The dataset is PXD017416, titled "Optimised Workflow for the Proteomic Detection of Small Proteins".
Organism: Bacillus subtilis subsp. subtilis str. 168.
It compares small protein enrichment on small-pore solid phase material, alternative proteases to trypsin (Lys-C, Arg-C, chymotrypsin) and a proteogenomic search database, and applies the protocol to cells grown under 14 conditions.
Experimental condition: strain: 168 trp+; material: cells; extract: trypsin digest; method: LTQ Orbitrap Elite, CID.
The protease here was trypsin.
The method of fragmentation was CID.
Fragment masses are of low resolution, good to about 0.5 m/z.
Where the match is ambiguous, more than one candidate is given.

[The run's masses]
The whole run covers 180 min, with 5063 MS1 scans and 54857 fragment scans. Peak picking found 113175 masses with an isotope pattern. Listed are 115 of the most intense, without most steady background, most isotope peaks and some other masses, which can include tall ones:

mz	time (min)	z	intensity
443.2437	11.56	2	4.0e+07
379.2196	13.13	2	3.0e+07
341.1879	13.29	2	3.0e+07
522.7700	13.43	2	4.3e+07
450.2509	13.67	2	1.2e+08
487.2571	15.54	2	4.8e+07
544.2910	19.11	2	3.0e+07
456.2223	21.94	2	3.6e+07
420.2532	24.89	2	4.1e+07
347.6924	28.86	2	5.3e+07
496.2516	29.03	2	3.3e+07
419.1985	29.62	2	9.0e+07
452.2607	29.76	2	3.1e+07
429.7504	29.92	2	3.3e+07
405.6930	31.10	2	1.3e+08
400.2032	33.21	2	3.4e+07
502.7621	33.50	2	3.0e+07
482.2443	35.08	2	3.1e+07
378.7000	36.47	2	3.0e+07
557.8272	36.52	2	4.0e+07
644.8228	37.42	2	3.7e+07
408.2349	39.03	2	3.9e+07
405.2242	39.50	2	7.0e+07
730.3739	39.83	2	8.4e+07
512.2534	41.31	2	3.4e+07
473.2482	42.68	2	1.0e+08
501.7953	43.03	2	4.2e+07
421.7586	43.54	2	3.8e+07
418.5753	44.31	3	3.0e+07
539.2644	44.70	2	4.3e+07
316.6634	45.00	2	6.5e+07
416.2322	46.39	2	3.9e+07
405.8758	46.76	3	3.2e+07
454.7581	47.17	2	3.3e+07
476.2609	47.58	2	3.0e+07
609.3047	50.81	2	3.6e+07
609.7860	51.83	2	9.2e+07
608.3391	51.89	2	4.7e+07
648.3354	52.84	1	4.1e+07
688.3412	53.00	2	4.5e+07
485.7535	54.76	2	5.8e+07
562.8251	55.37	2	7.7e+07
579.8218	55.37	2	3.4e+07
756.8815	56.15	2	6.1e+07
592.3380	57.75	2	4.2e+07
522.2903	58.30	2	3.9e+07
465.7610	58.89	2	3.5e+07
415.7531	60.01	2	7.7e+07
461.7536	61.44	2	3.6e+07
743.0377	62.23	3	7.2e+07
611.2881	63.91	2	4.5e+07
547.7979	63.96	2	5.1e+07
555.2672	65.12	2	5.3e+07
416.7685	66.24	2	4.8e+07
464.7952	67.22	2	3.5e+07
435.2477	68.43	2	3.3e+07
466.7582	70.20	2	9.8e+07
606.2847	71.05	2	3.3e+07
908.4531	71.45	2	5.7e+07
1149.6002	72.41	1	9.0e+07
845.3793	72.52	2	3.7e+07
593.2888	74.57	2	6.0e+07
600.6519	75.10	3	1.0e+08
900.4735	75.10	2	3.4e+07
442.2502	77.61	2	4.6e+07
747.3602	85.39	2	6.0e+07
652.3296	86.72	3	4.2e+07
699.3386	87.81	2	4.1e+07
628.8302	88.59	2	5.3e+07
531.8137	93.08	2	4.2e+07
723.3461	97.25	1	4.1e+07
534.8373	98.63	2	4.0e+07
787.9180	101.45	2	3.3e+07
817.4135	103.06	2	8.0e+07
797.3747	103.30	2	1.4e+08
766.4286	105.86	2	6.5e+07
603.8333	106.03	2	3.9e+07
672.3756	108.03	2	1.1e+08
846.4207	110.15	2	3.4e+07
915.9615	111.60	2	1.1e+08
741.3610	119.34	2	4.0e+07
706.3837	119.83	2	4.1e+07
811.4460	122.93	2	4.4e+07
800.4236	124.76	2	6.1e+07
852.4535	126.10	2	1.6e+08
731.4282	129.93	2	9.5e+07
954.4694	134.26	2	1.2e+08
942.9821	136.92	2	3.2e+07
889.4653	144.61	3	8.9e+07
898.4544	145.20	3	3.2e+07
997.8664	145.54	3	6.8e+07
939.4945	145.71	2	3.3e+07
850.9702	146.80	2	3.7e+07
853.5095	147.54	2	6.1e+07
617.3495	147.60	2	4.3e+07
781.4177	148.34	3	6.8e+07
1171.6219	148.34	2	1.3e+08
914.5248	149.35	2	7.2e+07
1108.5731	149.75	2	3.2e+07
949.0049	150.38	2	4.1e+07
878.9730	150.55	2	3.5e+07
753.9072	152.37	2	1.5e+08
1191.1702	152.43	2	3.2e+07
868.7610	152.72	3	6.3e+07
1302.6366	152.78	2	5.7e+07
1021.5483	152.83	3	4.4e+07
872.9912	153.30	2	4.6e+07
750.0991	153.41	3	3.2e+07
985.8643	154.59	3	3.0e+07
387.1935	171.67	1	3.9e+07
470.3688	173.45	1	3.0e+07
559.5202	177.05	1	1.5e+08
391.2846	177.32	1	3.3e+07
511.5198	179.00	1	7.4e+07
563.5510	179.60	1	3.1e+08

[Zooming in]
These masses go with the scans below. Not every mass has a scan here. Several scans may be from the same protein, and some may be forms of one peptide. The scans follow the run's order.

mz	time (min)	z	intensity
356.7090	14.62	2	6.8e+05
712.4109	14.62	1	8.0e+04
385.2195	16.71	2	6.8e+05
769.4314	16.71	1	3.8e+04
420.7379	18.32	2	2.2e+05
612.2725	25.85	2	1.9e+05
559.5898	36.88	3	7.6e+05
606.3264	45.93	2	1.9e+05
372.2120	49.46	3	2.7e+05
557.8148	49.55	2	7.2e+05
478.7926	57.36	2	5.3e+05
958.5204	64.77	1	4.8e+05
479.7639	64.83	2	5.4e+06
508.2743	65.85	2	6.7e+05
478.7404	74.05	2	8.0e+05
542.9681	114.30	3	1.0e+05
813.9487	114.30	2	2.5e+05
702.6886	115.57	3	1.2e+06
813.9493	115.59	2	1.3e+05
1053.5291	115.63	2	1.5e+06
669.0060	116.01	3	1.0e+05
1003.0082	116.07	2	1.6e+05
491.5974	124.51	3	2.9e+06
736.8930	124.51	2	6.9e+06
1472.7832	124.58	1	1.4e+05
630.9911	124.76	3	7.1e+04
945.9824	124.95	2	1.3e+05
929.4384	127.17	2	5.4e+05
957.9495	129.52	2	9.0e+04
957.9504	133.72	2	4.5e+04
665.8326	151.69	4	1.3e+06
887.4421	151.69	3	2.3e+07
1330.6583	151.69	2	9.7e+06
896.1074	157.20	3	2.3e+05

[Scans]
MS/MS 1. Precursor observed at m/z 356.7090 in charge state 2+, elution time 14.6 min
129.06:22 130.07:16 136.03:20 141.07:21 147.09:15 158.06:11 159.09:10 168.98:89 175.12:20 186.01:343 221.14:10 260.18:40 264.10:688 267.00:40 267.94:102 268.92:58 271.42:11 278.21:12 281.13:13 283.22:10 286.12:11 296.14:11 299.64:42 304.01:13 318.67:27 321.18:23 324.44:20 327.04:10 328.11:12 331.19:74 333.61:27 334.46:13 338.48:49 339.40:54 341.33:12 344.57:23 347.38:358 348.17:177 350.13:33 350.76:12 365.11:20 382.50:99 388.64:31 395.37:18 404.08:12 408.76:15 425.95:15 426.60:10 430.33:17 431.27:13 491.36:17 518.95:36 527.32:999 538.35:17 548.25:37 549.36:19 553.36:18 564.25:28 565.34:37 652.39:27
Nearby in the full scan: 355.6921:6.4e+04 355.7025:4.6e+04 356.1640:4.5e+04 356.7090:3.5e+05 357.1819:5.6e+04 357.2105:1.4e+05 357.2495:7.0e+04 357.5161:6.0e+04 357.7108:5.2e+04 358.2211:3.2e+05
Peptide: ANPVGVR
Reliability: very high
Next best: none found
From: Chaperonin GroEL (groEL, P28598)
Peaks accounted for: y5 = 527.32; y5++ = 264.10; precursor-H2O++ = 347.38; b2 = 186.01; b2-NH3 = 168.98; y3 = 331.19; y6++ = 321.18

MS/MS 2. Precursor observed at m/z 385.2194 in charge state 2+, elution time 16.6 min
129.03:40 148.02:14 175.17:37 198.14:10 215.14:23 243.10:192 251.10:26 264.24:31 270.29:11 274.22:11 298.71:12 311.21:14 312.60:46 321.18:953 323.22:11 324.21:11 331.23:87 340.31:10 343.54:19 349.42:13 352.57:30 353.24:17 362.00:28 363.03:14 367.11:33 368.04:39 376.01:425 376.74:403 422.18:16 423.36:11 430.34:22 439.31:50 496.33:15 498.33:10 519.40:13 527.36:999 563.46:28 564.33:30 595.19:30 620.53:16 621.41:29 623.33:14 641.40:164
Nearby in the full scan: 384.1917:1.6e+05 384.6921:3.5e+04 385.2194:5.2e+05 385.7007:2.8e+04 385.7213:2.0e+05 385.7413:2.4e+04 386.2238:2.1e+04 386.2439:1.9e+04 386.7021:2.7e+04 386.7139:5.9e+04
Compared with scan 1, this peptide measures about 57.02 Da heavier. The peaks in common include scan 1's y3, y5, y5++ and y6++. Shifted by that mass: that scan's b2 to 243.10 (b3 here).
Peptide: GANPVGVR
Reliability: very high
Next best: none found
From: Chaperonin GroEL (groEL, P28598)
Peaks accounted for: y5 = 527.36; y6++ = 321.18; precursor-H2O++ = 376.01; b3 = 243.10; y6 = 641.40; y3 = 331.23; b5 = 439.31; b2 = 129.03; y1 = 175.17; y5++ = 264.24; a3 = 215.14; y4 = 430.34

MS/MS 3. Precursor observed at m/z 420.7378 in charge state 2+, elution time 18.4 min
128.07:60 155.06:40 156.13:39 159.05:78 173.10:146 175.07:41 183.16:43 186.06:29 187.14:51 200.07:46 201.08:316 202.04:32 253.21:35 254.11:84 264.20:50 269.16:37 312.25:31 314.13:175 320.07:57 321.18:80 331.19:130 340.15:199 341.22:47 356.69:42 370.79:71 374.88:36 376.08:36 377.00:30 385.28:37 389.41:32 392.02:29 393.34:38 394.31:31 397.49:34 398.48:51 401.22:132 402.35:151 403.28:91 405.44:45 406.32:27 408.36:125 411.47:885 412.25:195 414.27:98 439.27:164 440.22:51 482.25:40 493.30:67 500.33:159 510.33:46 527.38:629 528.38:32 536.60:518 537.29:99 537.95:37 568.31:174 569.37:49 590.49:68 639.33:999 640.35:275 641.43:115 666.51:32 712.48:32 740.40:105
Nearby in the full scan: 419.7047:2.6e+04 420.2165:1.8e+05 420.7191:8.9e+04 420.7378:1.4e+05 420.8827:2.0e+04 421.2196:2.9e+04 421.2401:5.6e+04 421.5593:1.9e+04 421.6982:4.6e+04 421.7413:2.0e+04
Against scan 2, this peptide measures about 71.04 Da heavier. Shared peaks include that scan's y1, y3, y5 and y6++. Shifted by that mass: that scan's b2 to 200.07 (b3 here), b3 to 314.13 (b4 here), y6 to 712.48 (y7 here).
Peptide: AGANPVGVR
Reliability: very high
Next best: none found
From: Chaperonin GroEL (groEL, P28598)
Peaks accounted for: y5 = 527.38; b4 = 314.13; y3 = 331.19; y6++ = 321.18; b6-NH3 = 493.30; b3 = 200.07; y1 = 175.07; b5-H2O = 393.34; y5 M+1 = 528.38; y7 = 712.48; b8 = 666.51

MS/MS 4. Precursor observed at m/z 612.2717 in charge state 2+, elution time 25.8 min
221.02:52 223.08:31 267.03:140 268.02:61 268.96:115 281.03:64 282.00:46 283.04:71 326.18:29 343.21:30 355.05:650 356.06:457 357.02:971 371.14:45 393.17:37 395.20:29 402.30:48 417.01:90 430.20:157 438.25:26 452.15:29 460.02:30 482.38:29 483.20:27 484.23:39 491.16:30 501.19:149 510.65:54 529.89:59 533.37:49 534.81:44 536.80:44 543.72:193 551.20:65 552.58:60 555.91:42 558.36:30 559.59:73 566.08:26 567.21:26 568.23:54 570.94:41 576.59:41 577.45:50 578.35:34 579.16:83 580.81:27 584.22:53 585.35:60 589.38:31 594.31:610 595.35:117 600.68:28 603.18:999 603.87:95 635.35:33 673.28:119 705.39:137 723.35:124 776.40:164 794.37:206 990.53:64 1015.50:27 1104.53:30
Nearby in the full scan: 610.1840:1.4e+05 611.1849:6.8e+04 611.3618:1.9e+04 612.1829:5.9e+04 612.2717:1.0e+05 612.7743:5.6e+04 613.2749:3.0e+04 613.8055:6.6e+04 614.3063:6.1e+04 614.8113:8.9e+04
Peptide: TNDVAGDGTTTAT
Reliability: very high
Next best: none found
From: Chaperonin GroEL (groEL, P28598)
Peaks accounted for: precursor-H2O++ = 603.18; y9 = 794.37; y9-H2O = 776.40; b4 = 430.20; b5 = 501.19; y8-H2O = 705.39; y8 = 723.35; b7 = 673.28; y6 = 551.20; y11-H2O = 990.53; a4 = 402.30; b5-NH3 = 484.23; y4 = 393.17; b6 = 558.36; b11-H2O = 1015.50

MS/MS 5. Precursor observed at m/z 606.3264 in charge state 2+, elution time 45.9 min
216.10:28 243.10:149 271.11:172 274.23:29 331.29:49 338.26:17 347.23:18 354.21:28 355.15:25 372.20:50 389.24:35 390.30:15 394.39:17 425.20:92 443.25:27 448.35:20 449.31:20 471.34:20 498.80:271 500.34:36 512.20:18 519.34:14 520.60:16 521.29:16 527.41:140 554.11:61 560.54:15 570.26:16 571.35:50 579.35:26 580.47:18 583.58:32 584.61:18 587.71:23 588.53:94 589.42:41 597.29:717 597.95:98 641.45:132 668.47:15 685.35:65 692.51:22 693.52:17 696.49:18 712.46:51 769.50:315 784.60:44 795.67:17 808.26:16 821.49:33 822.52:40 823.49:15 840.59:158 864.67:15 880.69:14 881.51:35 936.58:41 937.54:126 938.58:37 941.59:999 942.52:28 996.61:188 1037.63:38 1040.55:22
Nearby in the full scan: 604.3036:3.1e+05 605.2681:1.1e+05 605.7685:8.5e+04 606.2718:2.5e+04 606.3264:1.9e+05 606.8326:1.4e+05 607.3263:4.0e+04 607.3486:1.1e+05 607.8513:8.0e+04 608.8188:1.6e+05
Relative to scan 3, the neutral mass is about 371.18 Da heavier. The peaks in common include scan 3's y3, y5 and y7. Moved by the same mass: that scan's b3 to 571.35 (b6 here), b4 to 685.35 (b7 here), b8 to 1037.63 (b11 here).
Peptide: [Carbamidomethyl]-NVTAGANPVGVR
Reliability: high
Next best: none found
From: Chaperonin GroEL (groEL, P28598)
Peaks accounted for: y10 = 941.59; precursor-H2O++ = 597.29; y8 = 769.50; b2 = 271.11; y9 = 840.59; a2 = 243.10; y5 = 527.41; y6 = 641.45; b4-H2O = 425.20; b7 = 685.35; y7 = 712.46; b6 = 571.35; b3 = 372.20; y3 = 331.29; y9-H2O = 822.52; b11 = 1037.63; b5 = 500.34; b9 = 881.51; y2 = 274.23; y10 M+1 = 942.52; b3-H2O = 354.21; b4 = 443.25; y11 = 1040.55

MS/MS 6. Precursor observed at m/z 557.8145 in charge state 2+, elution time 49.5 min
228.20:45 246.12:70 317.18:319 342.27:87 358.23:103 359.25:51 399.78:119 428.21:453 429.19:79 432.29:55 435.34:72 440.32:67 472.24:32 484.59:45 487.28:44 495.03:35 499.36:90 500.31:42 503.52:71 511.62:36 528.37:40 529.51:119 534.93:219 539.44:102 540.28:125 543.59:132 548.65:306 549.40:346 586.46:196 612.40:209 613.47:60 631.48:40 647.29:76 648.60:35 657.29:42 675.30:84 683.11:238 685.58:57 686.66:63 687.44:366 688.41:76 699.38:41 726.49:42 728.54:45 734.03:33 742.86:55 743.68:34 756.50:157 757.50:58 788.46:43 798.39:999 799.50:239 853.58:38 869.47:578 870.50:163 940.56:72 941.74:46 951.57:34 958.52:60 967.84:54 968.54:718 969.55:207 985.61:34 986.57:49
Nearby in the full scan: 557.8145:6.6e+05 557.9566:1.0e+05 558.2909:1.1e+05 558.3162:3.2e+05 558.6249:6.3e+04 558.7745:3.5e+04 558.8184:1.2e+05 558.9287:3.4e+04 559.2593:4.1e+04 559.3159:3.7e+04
Peptide: RGVDALADAVK
Reliability: very high
Next best: none found
From: Chaperonin GroEL (groEL, P28598)
Peaks accounted for: b8 = 798.39; b10 = 968.54; b9 = 869.47; b4 = 428.21; y7 = 687.44; y3 = 317.18; precursor-H2O++ = 548.65; b8 M+1 = 799.50; b6 = 612.40; b10 M+1 = 969.55; b9 M+1 = 870.50; b8++ = 399.78; b5 = 499.36; b7++ = 342.27; b4 M+1 = 429.19; y7 M+1 = 688.41; y2 = 246.12; b6 M+1 = 613.47; y10 = 958.52; y4 = 432.29; y2-H2O = 228.20; b10-NH3 = 951.57

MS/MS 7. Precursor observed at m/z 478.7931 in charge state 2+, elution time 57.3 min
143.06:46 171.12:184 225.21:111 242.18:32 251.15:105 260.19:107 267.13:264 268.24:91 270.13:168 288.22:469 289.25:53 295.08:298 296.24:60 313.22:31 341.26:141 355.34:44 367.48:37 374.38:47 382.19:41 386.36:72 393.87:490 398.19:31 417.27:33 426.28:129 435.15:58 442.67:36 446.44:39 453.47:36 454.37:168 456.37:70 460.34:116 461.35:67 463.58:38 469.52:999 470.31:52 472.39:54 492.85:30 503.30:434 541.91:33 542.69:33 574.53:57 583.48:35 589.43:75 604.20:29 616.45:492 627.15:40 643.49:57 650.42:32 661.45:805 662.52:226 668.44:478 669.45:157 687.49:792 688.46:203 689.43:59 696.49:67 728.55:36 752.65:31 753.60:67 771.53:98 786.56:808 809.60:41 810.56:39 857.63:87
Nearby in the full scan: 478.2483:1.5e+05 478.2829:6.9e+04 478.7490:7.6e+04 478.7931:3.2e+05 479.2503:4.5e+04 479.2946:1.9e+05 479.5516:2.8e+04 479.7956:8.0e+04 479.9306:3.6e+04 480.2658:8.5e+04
Peptide: VAVAIENLK
Reliability: very high
Next best: none found
From: Chaperonin GroEL (groEL, P28598)
Peaks accounted for: precursor-H2O++ = 469.52; y7 = 786.56; y6 = 687.49; y5 = 616.45; y7++ = 393.87; y4 = 503.30; y6 M+1 = 688.46; b2 = 171.12; b3 = 270.13; b5 = 454.37; b4 = 341.26; y2 = 260.19; y8 = 857.63; y3 = 374.38; b6 = 583.48; a4 = 313.22

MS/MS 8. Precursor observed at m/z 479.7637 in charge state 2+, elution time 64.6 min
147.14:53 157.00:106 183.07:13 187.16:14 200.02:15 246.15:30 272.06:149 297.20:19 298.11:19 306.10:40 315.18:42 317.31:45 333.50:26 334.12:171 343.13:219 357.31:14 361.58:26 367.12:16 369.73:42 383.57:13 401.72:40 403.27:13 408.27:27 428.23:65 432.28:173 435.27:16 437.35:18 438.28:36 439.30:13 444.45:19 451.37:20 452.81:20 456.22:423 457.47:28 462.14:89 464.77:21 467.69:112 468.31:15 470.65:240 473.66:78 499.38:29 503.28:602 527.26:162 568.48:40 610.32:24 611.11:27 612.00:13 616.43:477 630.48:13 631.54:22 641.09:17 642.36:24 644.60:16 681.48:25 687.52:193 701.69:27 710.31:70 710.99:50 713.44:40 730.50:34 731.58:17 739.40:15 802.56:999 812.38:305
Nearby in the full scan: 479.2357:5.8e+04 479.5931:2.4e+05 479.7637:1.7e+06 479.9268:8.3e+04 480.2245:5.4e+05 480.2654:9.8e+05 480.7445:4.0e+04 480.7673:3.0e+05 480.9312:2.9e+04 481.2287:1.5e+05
Against scan 6, this peptide measures about 156.10 Da lighter. Recurring here: scan 6's y2, y3, y4 and y7. Shifted by that mass: scan 6's b4 to 272.06 (b3 here), b5 to 343.13 (b4 here), b6 to 456.22 (b5 here), b8 to 642.36 (b7 here), b9 to 713.44 (b8 here).
Peptide: GVDALADAVK
Reliability: very high
Next best: none found
From: Chaperonin GroEL (groEL, P28598)
Peaks accounted for: y8 = 802.56; y5 = 503.28; y6 = 616.43; b5 = 456.22; b9 = 812.38; precursor-H2O++ = 470.65; b4 = 343.13; y7 = 687.52; y4 = 432.28; b6 = 527.26; b3 = 272.06; b2 = 157.00; a5 = 428.23; y1 = 147.14; y3 = 317.31; a4 = 315.18; b8 = 713.44; y8++ = 401.72; b5-H2O = 438.28; y2 = 246.15; b7 = 642.36; b5-H2O M+1 = 439.30

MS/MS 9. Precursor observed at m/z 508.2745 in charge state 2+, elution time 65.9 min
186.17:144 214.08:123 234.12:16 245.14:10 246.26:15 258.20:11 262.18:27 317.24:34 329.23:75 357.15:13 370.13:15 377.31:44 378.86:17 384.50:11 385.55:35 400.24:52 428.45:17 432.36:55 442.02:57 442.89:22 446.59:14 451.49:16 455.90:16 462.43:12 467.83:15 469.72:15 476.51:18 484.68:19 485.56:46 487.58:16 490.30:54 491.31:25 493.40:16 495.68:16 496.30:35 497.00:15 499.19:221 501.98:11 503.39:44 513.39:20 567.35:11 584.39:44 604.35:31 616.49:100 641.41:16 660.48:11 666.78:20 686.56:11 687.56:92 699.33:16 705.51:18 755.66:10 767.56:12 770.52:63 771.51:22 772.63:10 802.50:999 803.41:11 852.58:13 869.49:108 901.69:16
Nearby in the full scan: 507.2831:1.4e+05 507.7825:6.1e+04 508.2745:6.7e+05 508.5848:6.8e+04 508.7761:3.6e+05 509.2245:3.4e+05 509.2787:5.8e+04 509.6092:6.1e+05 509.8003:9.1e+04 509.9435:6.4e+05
Against scan 8, the neutral mass is about 57.02 Da heavier. Recurring here: that scan's y3, y4, y5, y6, y7 and y8. Shifted by that mass: that scan's b2 to 214.08, b3 to 329.23, b4 to 400.24, b5 to 513.39, b6 to 584.39.
Peptide: [Carbamidomethyl]-GVDALADAVK
Reliability: moderate
Next best: none found
From: Chaperonin GroEL (groEL, P28598), if the peptide is right
Peaks accounted for: y8 = 802.50; precursor-H2O++ = 499.19; a2 = 186.17; b2 = 214.08; b9 = 869.49; y6 = 616.49; y7 = 687.56; b3 = 329.23; b8 = 770.52; y4 = 432.36; b4 = 400.24; b6 = 584.39; y5 = 503.39; b5-NH3 = 496.30; y3 = 317.24; b8 M+1 = 771.51; b5 = 513.39; y8 M+1 = 803.41

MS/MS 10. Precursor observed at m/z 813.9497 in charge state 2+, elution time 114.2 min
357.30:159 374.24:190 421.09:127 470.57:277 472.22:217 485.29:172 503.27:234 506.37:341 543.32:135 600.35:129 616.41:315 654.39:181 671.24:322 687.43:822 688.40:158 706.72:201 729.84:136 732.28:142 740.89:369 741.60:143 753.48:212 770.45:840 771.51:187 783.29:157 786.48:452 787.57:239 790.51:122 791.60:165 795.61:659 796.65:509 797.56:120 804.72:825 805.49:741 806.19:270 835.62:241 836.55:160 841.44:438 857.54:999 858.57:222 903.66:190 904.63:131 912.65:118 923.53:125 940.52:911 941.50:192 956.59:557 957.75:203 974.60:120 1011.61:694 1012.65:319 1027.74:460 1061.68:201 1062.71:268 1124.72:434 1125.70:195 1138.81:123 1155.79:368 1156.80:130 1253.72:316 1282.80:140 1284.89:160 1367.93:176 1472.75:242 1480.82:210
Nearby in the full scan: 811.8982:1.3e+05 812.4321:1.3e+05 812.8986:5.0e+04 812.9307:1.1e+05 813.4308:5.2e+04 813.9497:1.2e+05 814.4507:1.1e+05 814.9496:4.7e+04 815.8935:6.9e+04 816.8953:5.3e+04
Compared with scan 7, the neutral mass is about 670.31 Da heavier. The peaks in common include that scan's y3, y4, y5, y6, y7 and y8. Moved by the same mass: that scan's b2 to 841.44 (b8 here), b3 to 940.52 (b9 here), b4 to 1011.61 (b10 here), b5 to 1124.72 (b11 here), b6 to 1253.72 (b12 here).
Peptide: [Delta:H(2)C(2)]-KGMEQAVAVAIENLK
Reliability: moderate
Next best: none found
From: Chaperonin GroEL (groEL, P28598), if the peptide is right
Peaks accounted for: y8 = 857.54; b9 = 940.52; b7 = 770.45; precursor-H2O++ = 804.72; y6 = 687.43; b10 = 1011.61; y9 = 956.59; y10 = 1027.74; y7 = 786.48; b8 = 841.44; b11 = 1124.72; b14++ = 740.89; y11 = 1155.79; b10++ = 506.37; b6 = 671.24; b10 M+1 = 1012.65; b12 = 1253.72; y5 = 616.41; y14 = 1472.75; y7 M+1 = 787.57; y4 = 503.27; y8 M+1 = 858.57; b4 = 472.22; b7-NH3 = 753.48; b14 = 1480.82; y9 M+1 = 957.75; b11 M+1 = 1125.70; b9 M+1 = 941.50; y3 = 374.24; b7 M+1 = 771.51; b6-NH3 = 654.39; y4-H2O = 485.29; y3-NH3 = 357.30; y6 M+1 = 688.40; y11 M+1 = 1156.80; b5 = 600.35; b9-NH3 = 923.53

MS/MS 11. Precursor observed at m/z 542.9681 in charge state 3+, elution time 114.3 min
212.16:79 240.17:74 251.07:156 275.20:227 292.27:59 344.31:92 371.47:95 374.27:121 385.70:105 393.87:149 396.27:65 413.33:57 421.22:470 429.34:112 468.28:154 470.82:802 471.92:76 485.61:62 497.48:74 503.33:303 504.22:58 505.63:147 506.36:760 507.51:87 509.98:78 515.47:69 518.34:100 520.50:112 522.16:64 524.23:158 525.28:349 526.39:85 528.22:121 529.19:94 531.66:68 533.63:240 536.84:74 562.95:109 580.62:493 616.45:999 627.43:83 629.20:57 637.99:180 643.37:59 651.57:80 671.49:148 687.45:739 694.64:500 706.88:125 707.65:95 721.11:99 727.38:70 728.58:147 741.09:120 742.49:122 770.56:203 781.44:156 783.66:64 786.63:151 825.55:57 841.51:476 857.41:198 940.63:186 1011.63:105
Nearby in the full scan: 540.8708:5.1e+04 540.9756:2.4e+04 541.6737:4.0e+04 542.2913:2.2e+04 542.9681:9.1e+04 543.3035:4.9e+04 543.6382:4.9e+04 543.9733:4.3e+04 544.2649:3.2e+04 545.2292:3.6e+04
Compared with scan 7, the neutral mass is about 670.31 Da heavier. Recurring here: that scan's y3, y4, y5, y6, y7, y7++ and y8. Moved by the same mass: that scan's b2 to 841.51 (b8 here), b3 to 940.63 (b9 here), b4 to 1011.63 (b10 here).
Peptide: [Delta:H(2)C(2)]-KGMEQAVAVAIENLK
Reliability: low
Next best: none found
From: Chaperonin GroEL (groEL, P28598), if the peptide is right
Peaks accounted for: y5 = 616.45; b9++ = 470.82; b10++ = 506.36; y6 = 687.45; b8 = 841.51; b8++ = 421.22; y4 = 503.33; b7 = 770.56; y8 = 857.41; b9 = 940.63; y7 = 786.63; y7++ = 393.87; b6 = 671.49; y3 = 374.27; b14++ = 741.09; y8++ = 429.34; b11++ = 562.95; b10 = 1011.63; b7++ = 385.70; y6++ = 344.31; b12++ = 627.43; b2 = 212.16; b10-H2O++ = 497.48; y4 M+1 = 504.22

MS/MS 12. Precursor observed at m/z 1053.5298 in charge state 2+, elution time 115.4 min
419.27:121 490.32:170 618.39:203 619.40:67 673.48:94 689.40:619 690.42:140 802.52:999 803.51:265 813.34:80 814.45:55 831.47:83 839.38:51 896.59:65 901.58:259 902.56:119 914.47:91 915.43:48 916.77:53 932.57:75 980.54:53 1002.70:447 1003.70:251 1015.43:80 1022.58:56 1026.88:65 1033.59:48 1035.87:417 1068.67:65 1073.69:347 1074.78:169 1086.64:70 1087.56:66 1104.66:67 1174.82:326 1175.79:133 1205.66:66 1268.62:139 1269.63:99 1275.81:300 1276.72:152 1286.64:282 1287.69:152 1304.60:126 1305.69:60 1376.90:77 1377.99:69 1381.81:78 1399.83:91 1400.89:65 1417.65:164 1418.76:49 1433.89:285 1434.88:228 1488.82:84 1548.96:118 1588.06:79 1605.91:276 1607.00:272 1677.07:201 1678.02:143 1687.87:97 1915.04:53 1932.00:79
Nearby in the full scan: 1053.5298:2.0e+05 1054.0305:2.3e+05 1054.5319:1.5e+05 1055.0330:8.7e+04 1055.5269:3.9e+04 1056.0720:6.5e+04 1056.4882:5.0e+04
Against scan 4, this peptide measures about 882.52 Da heavier. The peaks in common include that scan's b7. Moved by the same mass: that scan's y4 to 1275.81 (y12 here), y6 to 1433.89 (y14 here), y8 to 1605.91 (y16 here), y9 to 1677.07 (y17 here).
Peptide: TNDVAGDGTTTATVLAQAMIR
Reliability: very high
Next best: none found
From: Chaperonin GroEL (groEL, P28598)
Peaks accounted for: y7 = 802.52; y6 = 689.40; y9 = 1002.70; y10 = 1073.69; y11 = 1174.82; y12 = 1275.81; y14 = 1433.89; b14-H2O = 1286.64; y16 = 1605.91; y16 M+1 = 1607.00; y7 M+1 = 803.51; y8 = 901.58; y9 M+1 = 1003.70; y14 M+1 = 1434.88; y5 = 618.39; y17 = 1677.07; y4 = 490.32; y10 M+1 = 1074.78; b15 = 1417.65; y12 M+1 = 1276.72; y17 M+1 = 1678.02; y6 M+1 = 690.42; y11 M+1 = 1175.79; b14 = 1304.60; y3 = 419.27; y8 M+1 = 902.56; y15 = 1548.96; b18 = 1687.87; b7 = 673.48; b10-H2O = 914.47; b15-H2O = 1399.83; b16 = 1488.82; b9 = 831.47; b9-H2O = 813.34; b11-H2O = 1015.43; b20 = 1932.00; y13 = 1376.90; b10 = 932.57; b12-H2O = 1086.64; y13 M+1 = 1377.99; y5 M+1 = 619.40; b12 = 1104.66; b13 = 1205.66; b15-H2O M+1 = 1400.89; b14 M+1 = 1305.69; b20-NH3 = 1915.04; b15 M+1 = 1418.76; b11 = 1033.59

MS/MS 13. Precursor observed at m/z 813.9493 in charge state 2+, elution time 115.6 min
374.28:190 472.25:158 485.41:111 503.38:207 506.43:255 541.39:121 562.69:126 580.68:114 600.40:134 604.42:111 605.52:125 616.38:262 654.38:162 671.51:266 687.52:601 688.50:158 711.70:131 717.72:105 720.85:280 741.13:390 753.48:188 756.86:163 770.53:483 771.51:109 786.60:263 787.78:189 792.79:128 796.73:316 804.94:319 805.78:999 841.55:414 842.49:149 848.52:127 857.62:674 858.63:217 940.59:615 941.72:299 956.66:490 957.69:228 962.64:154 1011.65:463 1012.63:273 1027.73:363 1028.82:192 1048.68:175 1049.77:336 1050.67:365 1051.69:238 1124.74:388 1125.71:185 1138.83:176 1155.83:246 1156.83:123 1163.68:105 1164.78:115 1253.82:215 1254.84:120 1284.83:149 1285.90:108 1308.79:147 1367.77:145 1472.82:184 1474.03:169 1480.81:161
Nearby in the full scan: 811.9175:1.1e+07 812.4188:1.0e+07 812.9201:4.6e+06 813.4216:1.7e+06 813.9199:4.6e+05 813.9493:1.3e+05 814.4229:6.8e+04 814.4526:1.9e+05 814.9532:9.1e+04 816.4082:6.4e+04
Compared with scan 7, this peptide measures about 670.31 Da heavier. Recurring here: that scan's y3, y4, y5, y6, y7 and y8. Shifted by that mass: that scan's b2 to 841.55 (b8 here), b3 to 940.59 (b9 here), b4 to 1011.65 (b10 here), b5 to 1124.74 (b11 here), b6 to 1253.82 (b12 here).
Peptide: [Delta:H(2)C(2)]-KGMEQAVAVAIENLK
Reliability: moderate
Next best: none found
From: Chaperonin GroEL (groEL, P28598), if the peptide is right
Peaks accounted for: y8 = 857.62; b9 = 940.59; y6 = 687.52; y9 = 956.66; b7 = 770.53; b10 = 1011.65; b8 = 841.55; b14++ = 741.13; b11 = 1124.74; y10 = 1027.73; precursor-H2O++ = 804.94; b9 M+1 = 941.72; b10 M+1 = 1012.63; b6 = 671.51; y7 = 786.60; y5 = 616.38; y11 = 1155.83; y9 M+1 = 957.69; y8 M+1 = 858.63; b12 = 1253.82; y4 = 503.38; y10 M+1 = 1028.82; y3 = 374.28; b7-NH3 = 753.48; b11 M+1 = 1125.71; y14 = 1472.82; b6-NH3 = 654.38; b14 = 1480.81; b4 = 472.25; y6 M+1 = 688.50; b8 M+1 = 842.49; y12 = 1284.83; b13 = 1367.77; b5 = 600.40; y11 M+1 = 1156.83; b12 M+1 = 1254.84; y4-H2O = 485.41; b7 M+1 = 771.51; y12 M+1 = 1285.90

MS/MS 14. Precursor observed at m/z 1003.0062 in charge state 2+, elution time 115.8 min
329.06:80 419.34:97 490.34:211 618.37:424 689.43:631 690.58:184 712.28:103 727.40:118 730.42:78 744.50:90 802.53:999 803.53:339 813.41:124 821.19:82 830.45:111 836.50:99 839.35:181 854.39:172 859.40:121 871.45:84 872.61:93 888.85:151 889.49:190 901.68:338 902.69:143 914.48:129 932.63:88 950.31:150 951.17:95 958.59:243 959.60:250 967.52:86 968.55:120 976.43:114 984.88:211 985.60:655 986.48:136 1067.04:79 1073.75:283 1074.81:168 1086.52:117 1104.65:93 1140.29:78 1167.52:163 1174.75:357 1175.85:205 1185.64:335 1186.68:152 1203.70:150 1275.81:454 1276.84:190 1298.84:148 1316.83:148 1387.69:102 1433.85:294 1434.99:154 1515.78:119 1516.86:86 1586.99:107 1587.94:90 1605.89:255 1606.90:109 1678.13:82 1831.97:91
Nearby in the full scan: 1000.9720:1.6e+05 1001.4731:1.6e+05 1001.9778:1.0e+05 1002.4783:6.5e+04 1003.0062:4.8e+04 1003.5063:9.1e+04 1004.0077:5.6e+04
Relative to scan 12, the neutral mass is about 101.05 Da lighter. Recurring here: that scan's y6, y7, y8, y10, y11, y12, y14 and y16. Moved by the same mass: scan 12's b9 to 730.42 (b8 here), b13 to 1104.65 (b12 here), b14 to 1203.70 (b13 here), b15 to 1316.83 (b14 here), b16 to 1387.69 (b15 here).
Peptide: NDVAGDGTTTATVLAQAMIR
Reliability: very high
Next best: none found
From: Chaperonin GroEL (groEL, P28598)
Peaks accounted for: y7 = 802.53; y9-NH3 or b11-H2O = 985.60; y6 = 689.43; y12 = 1275.81; y5 = 618.37; y11 = 1174.75; y7 M+1 = 803.53; y8 = 901.68; b13-H2O = 1185.64; y14 = 1433.85; y10 = 1073.75; y16 = 1605.89; y4 = 490.34; y11 M+1 = 1175.85; y12 M+1 = 1276.84; y6 M+1 = 690.58; y10 M+1 = 1074.81; y14 M+1 = 1434.99; b13-H2O M+1 = 1186.68; b13 = 1203.70; b14 = 1316.83; y8 M+1 = 902.69; b10-H2O = 914.48; b9-H2O = 813.41; b16 = 1515.78; b12-H2O = 1086.52; y16 M+1 = 1606.90; b8-H2O = 712.28; b15 = 1387.69; y3 = 419.34; b12 = 1104.65; b16 M+1 = 1516.86; b3 = 329.06; b8 = 730.42

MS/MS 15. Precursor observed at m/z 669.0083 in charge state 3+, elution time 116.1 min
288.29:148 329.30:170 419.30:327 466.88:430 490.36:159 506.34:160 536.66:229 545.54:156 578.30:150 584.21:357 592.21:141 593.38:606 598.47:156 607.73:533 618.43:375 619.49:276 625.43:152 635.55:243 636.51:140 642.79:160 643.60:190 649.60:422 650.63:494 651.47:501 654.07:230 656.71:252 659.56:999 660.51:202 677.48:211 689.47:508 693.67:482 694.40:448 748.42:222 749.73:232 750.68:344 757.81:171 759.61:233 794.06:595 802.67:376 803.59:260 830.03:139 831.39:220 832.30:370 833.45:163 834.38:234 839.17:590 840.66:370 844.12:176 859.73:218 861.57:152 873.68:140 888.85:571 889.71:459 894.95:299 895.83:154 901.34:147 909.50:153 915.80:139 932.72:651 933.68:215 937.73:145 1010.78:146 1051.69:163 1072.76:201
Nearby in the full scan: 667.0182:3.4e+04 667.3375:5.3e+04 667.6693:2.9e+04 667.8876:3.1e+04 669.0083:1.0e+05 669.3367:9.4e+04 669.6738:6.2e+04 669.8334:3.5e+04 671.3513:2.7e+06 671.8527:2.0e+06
The same neutral mass as scan 14, at another charge and at about the same time. Recurring here: that scan's b3, y3, y4, y5, y6 and y7.
Peptide: NDVAGDGTTTATVLAQAMIR
Reliability: very high
Next best: none found
From: Chaperonin GroEL (groEL, P28598)
Peaks accounted for: b13-H2O++ = 593.38; b17++ = 794.06; y17++ = 839.17; y18++ = 888.85; y6 = 689.47; b15++ = 694.40; b10++ = 466.88; y7 = 802.67; y5 = 618.43; y3 = 419.30; b9 = 831.39; b18++ = 859.73; b3 = 329.30; y4 = 490.36; y2 = 288.29

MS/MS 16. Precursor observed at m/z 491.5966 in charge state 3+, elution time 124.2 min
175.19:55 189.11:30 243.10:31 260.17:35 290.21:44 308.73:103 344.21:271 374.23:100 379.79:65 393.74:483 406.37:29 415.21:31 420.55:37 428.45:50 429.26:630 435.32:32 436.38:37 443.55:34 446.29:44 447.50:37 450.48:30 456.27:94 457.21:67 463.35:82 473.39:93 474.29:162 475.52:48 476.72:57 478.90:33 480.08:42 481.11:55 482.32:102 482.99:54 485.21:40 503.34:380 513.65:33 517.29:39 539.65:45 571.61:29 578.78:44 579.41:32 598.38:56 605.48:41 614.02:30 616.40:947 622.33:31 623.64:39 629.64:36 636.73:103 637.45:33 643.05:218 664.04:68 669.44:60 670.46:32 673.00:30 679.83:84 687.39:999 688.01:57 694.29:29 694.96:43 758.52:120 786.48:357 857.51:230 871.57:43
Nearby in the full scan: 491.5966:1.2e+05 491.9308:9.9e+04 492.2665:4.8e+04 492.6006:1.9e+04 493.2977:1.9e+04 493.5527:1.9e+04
Compared with scan 7, the neutral mass is about 516.20 Da heavier. Recurring here: scan 7's y2, y3, y4, y5 and y7.
Peptide: GMEQAVAVAIENLK
Reliability: very high
Next best: none found
From: Chaperonin GroEL (groEL, P28598)
Peaks accounted for: b7 or y6 = 687.39; y5 = 616.40; y8++ or b9++ = 429.26; y7++ or b8++ = 393.74; y4 = 503.34; y7 = 786.48; b7++ or y6++ = 344.21; y8 or b9 = 857.51; y12++ = 643.05; y5++ or b6++ = 308.73; y3 = 374.23; b4 = 446.29; a3 = 290.21; b5 = 517.29; y2 = 260.17; y9++ = 478.90; b2 = 189.11

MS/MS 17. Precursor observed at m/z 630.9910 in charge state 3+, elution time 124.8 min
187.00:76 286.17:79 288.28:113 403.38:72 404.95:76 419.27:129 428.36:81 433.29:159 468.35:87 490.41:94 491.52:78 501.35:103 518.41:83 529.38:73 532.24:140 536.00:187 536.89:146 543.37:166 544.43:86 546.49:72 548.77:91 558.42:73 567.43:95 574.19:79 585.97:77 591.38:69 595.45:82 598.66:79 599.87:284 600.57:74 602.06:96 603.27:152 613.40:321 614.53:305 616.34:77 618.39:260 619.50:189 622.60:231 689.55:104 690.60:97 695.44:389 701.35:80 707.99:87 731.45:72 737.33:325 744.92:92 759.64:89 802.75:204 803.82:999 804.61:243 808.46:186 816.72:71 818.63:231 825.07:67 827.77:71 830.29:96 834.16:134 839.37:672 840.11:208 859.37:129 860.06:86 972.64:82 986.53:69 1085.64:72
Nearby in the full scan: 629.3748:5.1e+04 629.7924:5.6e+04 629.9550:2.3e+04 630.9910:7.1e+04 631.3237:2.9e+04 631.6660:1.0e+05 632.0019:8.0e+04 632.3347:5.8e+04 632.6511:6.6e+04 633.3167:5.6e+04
Relative to scan 14, the neutral mass is about 114.05 Da lighter. The peaks in common include scan 14's y3, y4 and y5. Moved by the same mass: that scan's b8 to 616.34 (b7 here).
Peptide: DVAGDGTTTATVLAQAMIR
Reliability: very high
Next best: none found
From: Chaperonin GroEL (groEL, P28598)
Peaks accounted for: y16++ = 803.82; y17++ = 839.37; b16++ = 737.33; y5 = 618.39; b17++ = 802.75; y3 = 419.27; y2 = 288.28; b13++ = 602.06; y4 = 490.41; b15++ = 701.35; b3 = 286.17; b7 = 616.34

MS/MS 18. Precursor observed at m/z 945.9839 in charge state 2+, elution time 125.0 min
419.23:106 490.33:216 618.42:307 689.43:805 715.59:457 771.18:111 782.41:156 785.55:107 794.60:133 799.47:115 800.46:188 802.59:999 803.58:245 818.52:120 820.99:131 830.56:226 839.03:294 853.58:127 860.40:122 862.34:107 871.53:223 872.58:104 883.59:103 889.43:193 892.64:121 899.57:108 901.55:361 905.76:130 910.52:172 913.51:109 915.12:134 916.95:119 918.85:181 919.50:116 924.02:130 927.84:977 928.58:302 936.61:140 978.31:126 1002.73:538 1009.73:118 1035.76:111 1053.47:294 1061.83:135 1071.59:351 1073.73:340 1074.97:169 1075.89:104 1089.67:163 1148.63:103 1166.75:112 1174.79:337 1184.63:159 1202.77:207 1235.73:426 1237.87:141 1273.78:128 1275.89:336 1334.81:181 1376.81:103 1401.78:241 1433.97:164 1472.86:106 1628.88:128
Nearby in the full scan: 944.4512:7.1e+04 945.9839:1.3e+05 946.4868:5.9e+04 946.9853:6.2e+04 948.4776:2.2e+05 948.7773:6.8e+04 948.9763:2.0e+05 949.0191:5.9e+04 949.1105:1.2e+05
Same neutral mass as scan 17, in a different charge state and at about the same time. The peaks in common include that scan's y3, y4, y5 and y17++.
Peptide: DVAGDGTTTATVLAQAMIR
Reliability: very high
Next best: none found
From: Chaperonin GroEL (groEL, P28598)
Peaks accounted for: y7 = 802.59; y6 = 689.43; y9 = 1002.73; y8 = 901.55; b12-H2O = 1071.59; y10 = 1073.73; y11 = 1174.79; y12 = 1275.89; y5 = 618.42; y17++ = 839.03; y7 M+1 = 803.58; b15 = 1401.78; b10-H2O = 871.53; y4 = 490.33; b13 = 1202.77; b10 = 889.43; b9-H2O = 800.46; y14 = 1433.97; b12 = 1089.67; b13-H2O = 1184.63; b14 = 1273.78; b9 = 818.52; y7-NH3 = 785.55; b16 = 1472.86; y3 = 419.23; b10-H2O M+1 = 872.58; y13 = 1376.81; y8-H2O = 883.59

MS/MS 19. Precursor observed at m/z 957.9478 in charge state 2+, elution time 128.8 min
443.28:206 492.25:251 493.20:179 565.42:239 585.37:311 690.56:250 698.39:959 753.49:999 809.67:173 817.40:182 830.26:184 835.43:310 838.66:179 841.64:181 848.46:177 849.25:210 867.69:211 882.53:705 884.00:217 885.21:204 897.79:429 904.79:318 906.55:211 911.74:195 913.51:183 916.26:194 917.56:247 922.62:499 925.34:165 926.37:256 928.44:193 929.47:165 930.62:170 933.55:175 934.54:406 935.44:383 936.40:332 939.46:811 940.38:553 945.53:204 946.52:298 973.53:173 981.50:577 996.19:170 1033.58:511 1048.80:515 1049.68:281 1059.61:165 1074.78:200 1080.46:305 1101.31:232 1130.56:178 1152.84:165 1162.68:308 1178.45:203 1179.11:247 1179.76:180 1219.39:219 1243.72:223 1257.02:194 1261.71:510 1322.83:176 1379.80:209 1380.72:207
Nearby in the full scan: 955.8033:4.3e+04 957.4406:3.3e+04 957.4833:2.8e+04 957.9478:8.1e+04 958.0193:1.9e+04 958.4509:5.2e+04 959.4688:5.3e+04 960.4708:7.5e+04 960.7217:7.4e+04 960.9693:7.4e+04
Peptide: [Carbamidomethyl]-GFTTELEVVEGMQFDR
Reliability: very low
Next best: GFTTELE[Carbamidomethyl]VVEGMQFDR [very low]; GFTTE[Carbamidomethyl]LEVVEGMQFDR [very low]
From: Chaperonin GroEL (groEL, P28598), if the peptide is right
Peaks accounted for under the best match: y6 = 753.49; y7 = 882.53; y8 = 981.50; b9 = 1033.58; b8 = 934.54; b7 = 835.43; b10 = 1162.68; y9 = 1080.46; y4 = 565.42; a8 = 906.55; b7-H2O = 817.40; y11 = 1322.83

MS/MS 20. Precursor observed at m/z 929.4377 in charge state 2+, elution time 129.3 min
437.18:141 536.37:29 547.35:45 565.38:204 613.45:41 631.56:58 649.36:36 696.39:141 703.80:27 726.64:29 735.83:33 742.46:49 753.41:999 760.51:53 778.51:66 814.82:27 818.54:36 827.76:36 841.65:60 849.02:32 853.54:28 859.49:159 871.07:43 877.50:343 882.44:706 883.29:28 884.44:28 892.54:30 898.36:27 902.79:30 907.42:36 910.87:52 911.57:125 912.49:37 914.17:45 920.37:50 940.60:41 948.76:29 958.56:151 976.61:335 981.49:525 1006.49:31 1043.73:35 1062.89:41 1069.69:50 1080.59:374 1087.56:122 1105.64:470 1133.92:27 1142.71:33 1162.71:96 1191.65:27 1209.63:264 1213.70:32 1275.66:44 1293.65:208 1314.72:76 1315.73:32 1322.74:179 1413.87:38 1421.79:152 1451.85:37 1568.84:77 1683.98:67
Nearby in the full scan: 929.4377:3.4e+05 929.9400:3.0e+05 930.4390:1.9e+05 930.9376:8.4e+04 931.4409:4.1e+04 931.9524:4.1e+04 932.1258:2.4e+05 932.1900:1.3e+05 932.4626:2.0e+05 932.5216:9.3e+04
Peptide: GFTTELEVVEGMQFDR
Reliability: very high
Next best: none found
From: Chaperonin GroEL (groEL, P28598)
Peaks accounted for: y6 = 753.41; y7 = 882.44; y8 = 981.49; b10 = 1105.64; y9 = 1080.59; b8 = 877.50; b9 = 976.61; y10 = 1209.63; b12 = 1293.65; y4 = 565.38; y11 = 1322.74; b8-H2O = 859.49; b13 = 1421.79; b9-H2O = 958.56; y5 = 696.39; y3 = 437.18; b10-H2O = 1087.56; b11 = 1162.71; b14 = 1568.84; b15 = 1683.98; b7 = 778.51; b7-H2O = 760.51; y4-H2O = 547.35; b12-H2O = 1275.66; y12 = 1451.85; b6 = 649.36; b5 = 536.37; y7 M+1 = 883.29; y10-H2O = 1191.65

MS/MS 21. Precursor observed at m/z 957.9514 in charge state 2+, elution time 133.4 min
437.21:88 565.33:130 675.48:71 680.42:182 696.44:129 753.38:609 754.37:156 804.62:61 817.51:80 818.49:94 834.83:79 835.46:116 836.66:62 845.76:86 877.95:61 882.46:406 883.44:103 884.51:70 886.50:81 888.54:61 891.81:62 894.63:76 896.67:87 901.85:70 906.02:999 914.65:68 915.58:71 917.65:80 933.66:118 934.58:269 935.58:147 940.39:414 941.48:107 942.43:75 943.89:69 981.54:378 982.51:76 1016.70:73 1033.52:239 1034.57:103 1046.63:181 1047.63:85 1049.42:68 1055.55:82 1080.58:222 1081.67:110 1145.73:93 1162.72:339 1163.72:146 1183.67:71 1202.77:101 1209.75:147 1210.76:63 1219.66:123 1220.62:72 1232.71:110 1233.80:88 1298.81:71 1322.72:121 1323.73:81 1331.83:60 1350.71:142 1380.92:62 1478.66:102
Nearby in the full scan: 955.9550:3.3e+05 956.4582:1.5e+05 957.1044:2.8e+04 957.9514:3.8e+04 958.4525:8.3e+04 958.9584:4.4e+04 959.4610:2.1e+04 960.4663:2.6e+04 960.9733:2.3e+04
Relative to scan 20, this peptide measures about 57.03 Da heavier. The peaks in common include that scan's y4, y5, y6, y7, y8, y9, y10 and y11. Moved by the same mass: scan 20's b7 to 835.46, b8 to 934.58, b9 to 1033.52, b10 to 1162.72, b11 to 1219.66.
Peptide: [Carbamidomethyl]-GFTTELEVVEGMQFDR
Reliability: moderate
Next best: none found
From: Chaperonin GroEL (groEL, P28598), if the peptide is right
Peaks accounted for: y6 = 753.38; y7 = 882.46; y8 = 981.54; b10 = 1162.72; b8 = 934.58; b9 = 1033.52; y9 = 1080.58; y6 M+1 = 754.37; b8 M+1 = 935.58; y10 = 1209.75; b10 M+1 = 1163.72; b12 = 1350.71; y4 = 565.33; y5 = 696.44; b11 = 1219.66; y11 = 1322.72; b7 = 835.46; y9 M+1 = 1081.67; y7 M+1 = 883.44; b9 M+1 = 1034.57; b13 = 1478.66; y14-H2O++ or b7-NH3 = 818.49; y3 = 437.21; y11 M+1 = 1323.73; b7-H2O = 817.51; y8 M+1 = 982.51; b11 M+1 = 1220.62; y10 M+1 = 1210.76; b7 M+1 = 836.66

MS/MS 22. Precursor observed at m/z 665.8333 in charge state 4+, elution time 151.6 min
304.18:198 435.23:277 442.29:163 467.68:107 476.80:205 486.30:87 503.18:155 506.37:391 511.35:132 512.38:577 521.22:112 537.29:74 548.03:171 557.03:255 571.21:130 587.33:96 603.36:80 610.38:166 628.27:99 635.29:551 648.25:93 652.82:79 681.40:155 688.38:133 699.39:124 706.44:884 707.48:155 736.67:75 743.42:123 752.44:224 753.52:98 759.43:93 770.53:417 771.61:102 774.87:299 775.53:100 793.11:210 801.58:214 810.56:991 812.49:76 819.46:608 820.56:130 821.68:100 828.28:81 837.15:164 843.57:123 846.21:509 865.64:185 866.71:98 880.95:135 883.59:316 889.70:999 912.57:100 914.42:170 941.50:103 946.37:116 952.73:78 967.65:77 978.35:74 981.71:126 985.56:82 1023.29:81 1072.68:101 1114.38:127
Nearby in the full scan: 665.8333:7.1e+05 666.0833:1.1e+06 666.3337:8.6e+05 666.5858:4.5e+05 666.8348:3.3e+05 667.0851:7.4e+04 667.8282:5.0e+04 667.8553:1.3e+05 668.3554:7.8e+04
Peptide: ESIAQVAAISAADEEVGSLIAEAMER
Reliability: very high
Next best: none found
From: Chaperonin GroEL (groEL, P28598)
Peaks accounted for: y17++ = 889.70; y15++ = 810.56; y6 = 706.44; y7 = 819.46; y5 = 635.29; y16++ = 846.21; b8 = 770.53; y4 = 506.37; b9 = 883.59; y14++ = 774.87; y3 = 435.23; b8-H2O = 752.44; b16++ = 793.11; y2 = 304.18; b6-H2O = 610.38; b7-H2O = 681.40; y6 M+1 = 707.48; y6-H2O = 688.38; b5-H2O = 511.35; y7 M+1 = 820.56; y19++ = 981.71; b7 = 699.39; b15++ = 743.42; y18++ = 946.37; b8 M+1 = 771.61; b6 = 628.27; b8-H2O M+1 = 753.52; y12++ = 652.82; b10-H2O = 952.73; b17-H2O++ = 812.49; b20++ = 978.35

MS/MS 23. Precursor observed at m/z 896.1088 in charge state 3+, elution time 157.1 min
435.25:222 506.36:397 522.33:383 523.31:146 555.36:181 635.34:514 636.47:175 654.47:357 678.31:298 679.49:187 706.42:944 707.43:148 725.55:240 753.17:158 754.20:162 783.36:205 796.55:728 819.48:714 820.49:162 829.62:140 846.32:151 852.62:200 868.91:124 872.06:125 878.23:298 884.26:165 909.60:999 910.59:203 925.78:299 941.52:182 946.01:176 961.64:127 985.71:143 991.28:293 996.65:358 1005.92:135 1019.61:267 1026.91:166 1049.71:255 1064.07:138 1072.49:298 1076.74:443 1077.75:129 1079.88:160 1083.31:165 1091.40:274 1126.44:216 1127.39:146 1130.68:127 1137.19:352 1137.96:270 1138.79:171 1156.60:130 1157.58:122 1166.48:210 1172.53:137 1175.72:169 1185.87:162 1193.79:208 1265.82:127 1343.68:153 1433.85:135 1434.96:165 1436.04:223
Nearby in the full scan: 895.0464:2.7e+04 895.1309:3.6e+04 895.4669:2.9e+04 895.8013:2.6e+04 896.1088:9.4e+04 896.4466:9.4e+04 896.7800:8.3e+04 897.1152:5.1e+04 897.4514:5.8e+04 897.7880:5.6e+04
Against scan 22, this peptide measures about 26.00 Da heavier. Shared peaks include that scan's y3, y4, y5, y6, y7, y16++ and y18++. Moved by the same mass, divided by the ion's charge: that scan's b6 to 654.47, b7 to 725.55, b8 to 796.55, b9 to 909.60, b20++ to 991.28.
Peptide: [Delta:H(2)C(2)]-ESIAQVAAISAADEEVGSLIAEAMER
Reliability: high
Next best: none found
From: Chaperonin GroEL (groEL, P28598)
Peaks accounted for: b9 = 909.60; y6 = 706.42; b8 = 796.55; y7 = 819.48; y5 = 635.34; y10 = 1076.74; y4 = 506.36; b10 = 996.65; b6 = 654.47; b19-H2O++ = 925.78; b18++ = 878.23; b20++ = 991.28; b22++ = 1091.40; y9 = 1019.61; b11-H2O = 1049.71; b7 = 725.55; y3 = 435.25; y23++ = 1166.48; b9 M+1 = 910.59; b5 = 555.36; y18++ = 946.01; y11 = 1175.72; b21++ = 1026.91; y7 M+1 = 820.49; y16++ = 846.32; y13 = 1433.85; y10 M+1 = 1077.75; y22++ = 1130.68

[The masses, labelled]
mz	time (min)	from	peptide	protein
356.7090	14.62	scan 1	ANPVGVR	groEL
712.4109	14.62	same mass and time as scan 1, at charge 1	ANPVGVR	groEL
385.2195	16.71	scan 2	GANPVGVR	groEL
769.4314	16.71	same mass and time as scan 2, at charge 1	GANPVGVR	groEL
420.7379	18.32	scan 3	AGANPVGVR	groEL
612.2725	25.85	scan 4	TNDVAGDGTTTAT	groEL
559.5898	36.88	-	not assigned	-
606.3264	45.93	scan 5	[Carbamidomethyl]-NVTAGANPVGVR	groEL
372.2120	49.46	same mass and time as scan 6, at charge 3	RGVDALADAVK	groEL
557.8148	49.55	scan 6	RGVDALADAVK	groEL
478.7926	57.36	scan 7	VAVAIENLK	groEL
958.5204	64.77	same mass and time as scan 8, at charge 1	GVDALADAVK	groEL
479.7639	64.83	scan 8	GVDALADAVK	groEL
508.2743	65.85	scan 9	[Carbamidomethyl]-GVDALADAVK (uncertain)	groEL, if the peptide is right
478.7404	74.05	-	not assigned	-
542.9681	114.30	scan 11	[Delta:H(2)C(2)]-KGMEQAVAVAIENLK (uncertain)	groEL, if the peptide is right
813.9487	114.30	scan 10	[Delta:H(2)C(2)]-KGMEQAVAVAIENLK (uncertain)	groEL, if the peptide is right
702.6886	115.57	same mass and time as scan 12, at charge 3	TNDVAGDGTTTATVLAQAMIR	groEL
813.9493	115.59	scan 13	[Delta:H(2)C(2)]-KGMEQAVAVAIENLK (uncertain)	groEL, if the peptide is right
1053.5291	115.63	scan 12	TNDVAGDGTTTATVLAQAMIR	groEL
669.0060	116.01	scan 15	NDVAGDGTTTATVLAQAMIR	groEL
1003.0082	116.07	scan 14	NDVAGDGTTTATVLAQAMIR	groEL
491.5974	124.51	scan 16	GMEQAVAVAIENLK	groEL
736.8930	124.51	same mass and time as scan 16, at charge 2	GMEQAVAVAIENLK	groEL
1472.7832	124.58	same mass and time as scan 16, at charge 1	GMEQAVAVAIENLK	groEL
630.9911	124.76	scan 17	DVAGDGTTTATVLAQAMIR	groEL
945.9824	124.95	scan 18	DVAGDGTTTATVLAQAMIR	groEL
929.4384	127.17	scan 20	GFTTELEVVEGMQFDR	groEL
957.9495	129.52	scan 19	[Carbamidomethyl]-GFTTELEVVEGMQFDR (only a guess)	groEL, if the peptide is right
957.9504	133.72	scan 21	[Carbamidomethyl]-GFTTELEVVEGMQFDR (uncertain)	groEL, if the peptide is right
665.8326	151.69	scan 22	ESIAQVAAISAADEEVGSLIAEAMER	groEL
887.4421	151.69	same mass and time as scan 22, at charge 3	ESIAQVAAISAADEEVGSLIAEAMER	groEL
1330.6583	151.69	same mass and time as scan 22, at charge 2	ESIAQVAAISAADEEVGSLIAEAMER	groEL
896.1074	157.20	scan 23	[Delta:H(2)C(2)]-ESIAQVAAISAADEEVGSLIAEAMER	groEL

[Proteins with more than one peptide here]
- Scans 1, 2, 3, 4, 5, 6, 7, 8, 12, 14, 15, 16, 17, 18, 20, 22 and 23: 14 peptides of Chaperonin GroEL (groEL, P28598). These scans cover residues 17-27, 80-100, 105-116, 118-131, 141-166 and 180-195 of its 544 residues. Scans 9, 10, 11, 13, 19 and 21 may belong here too.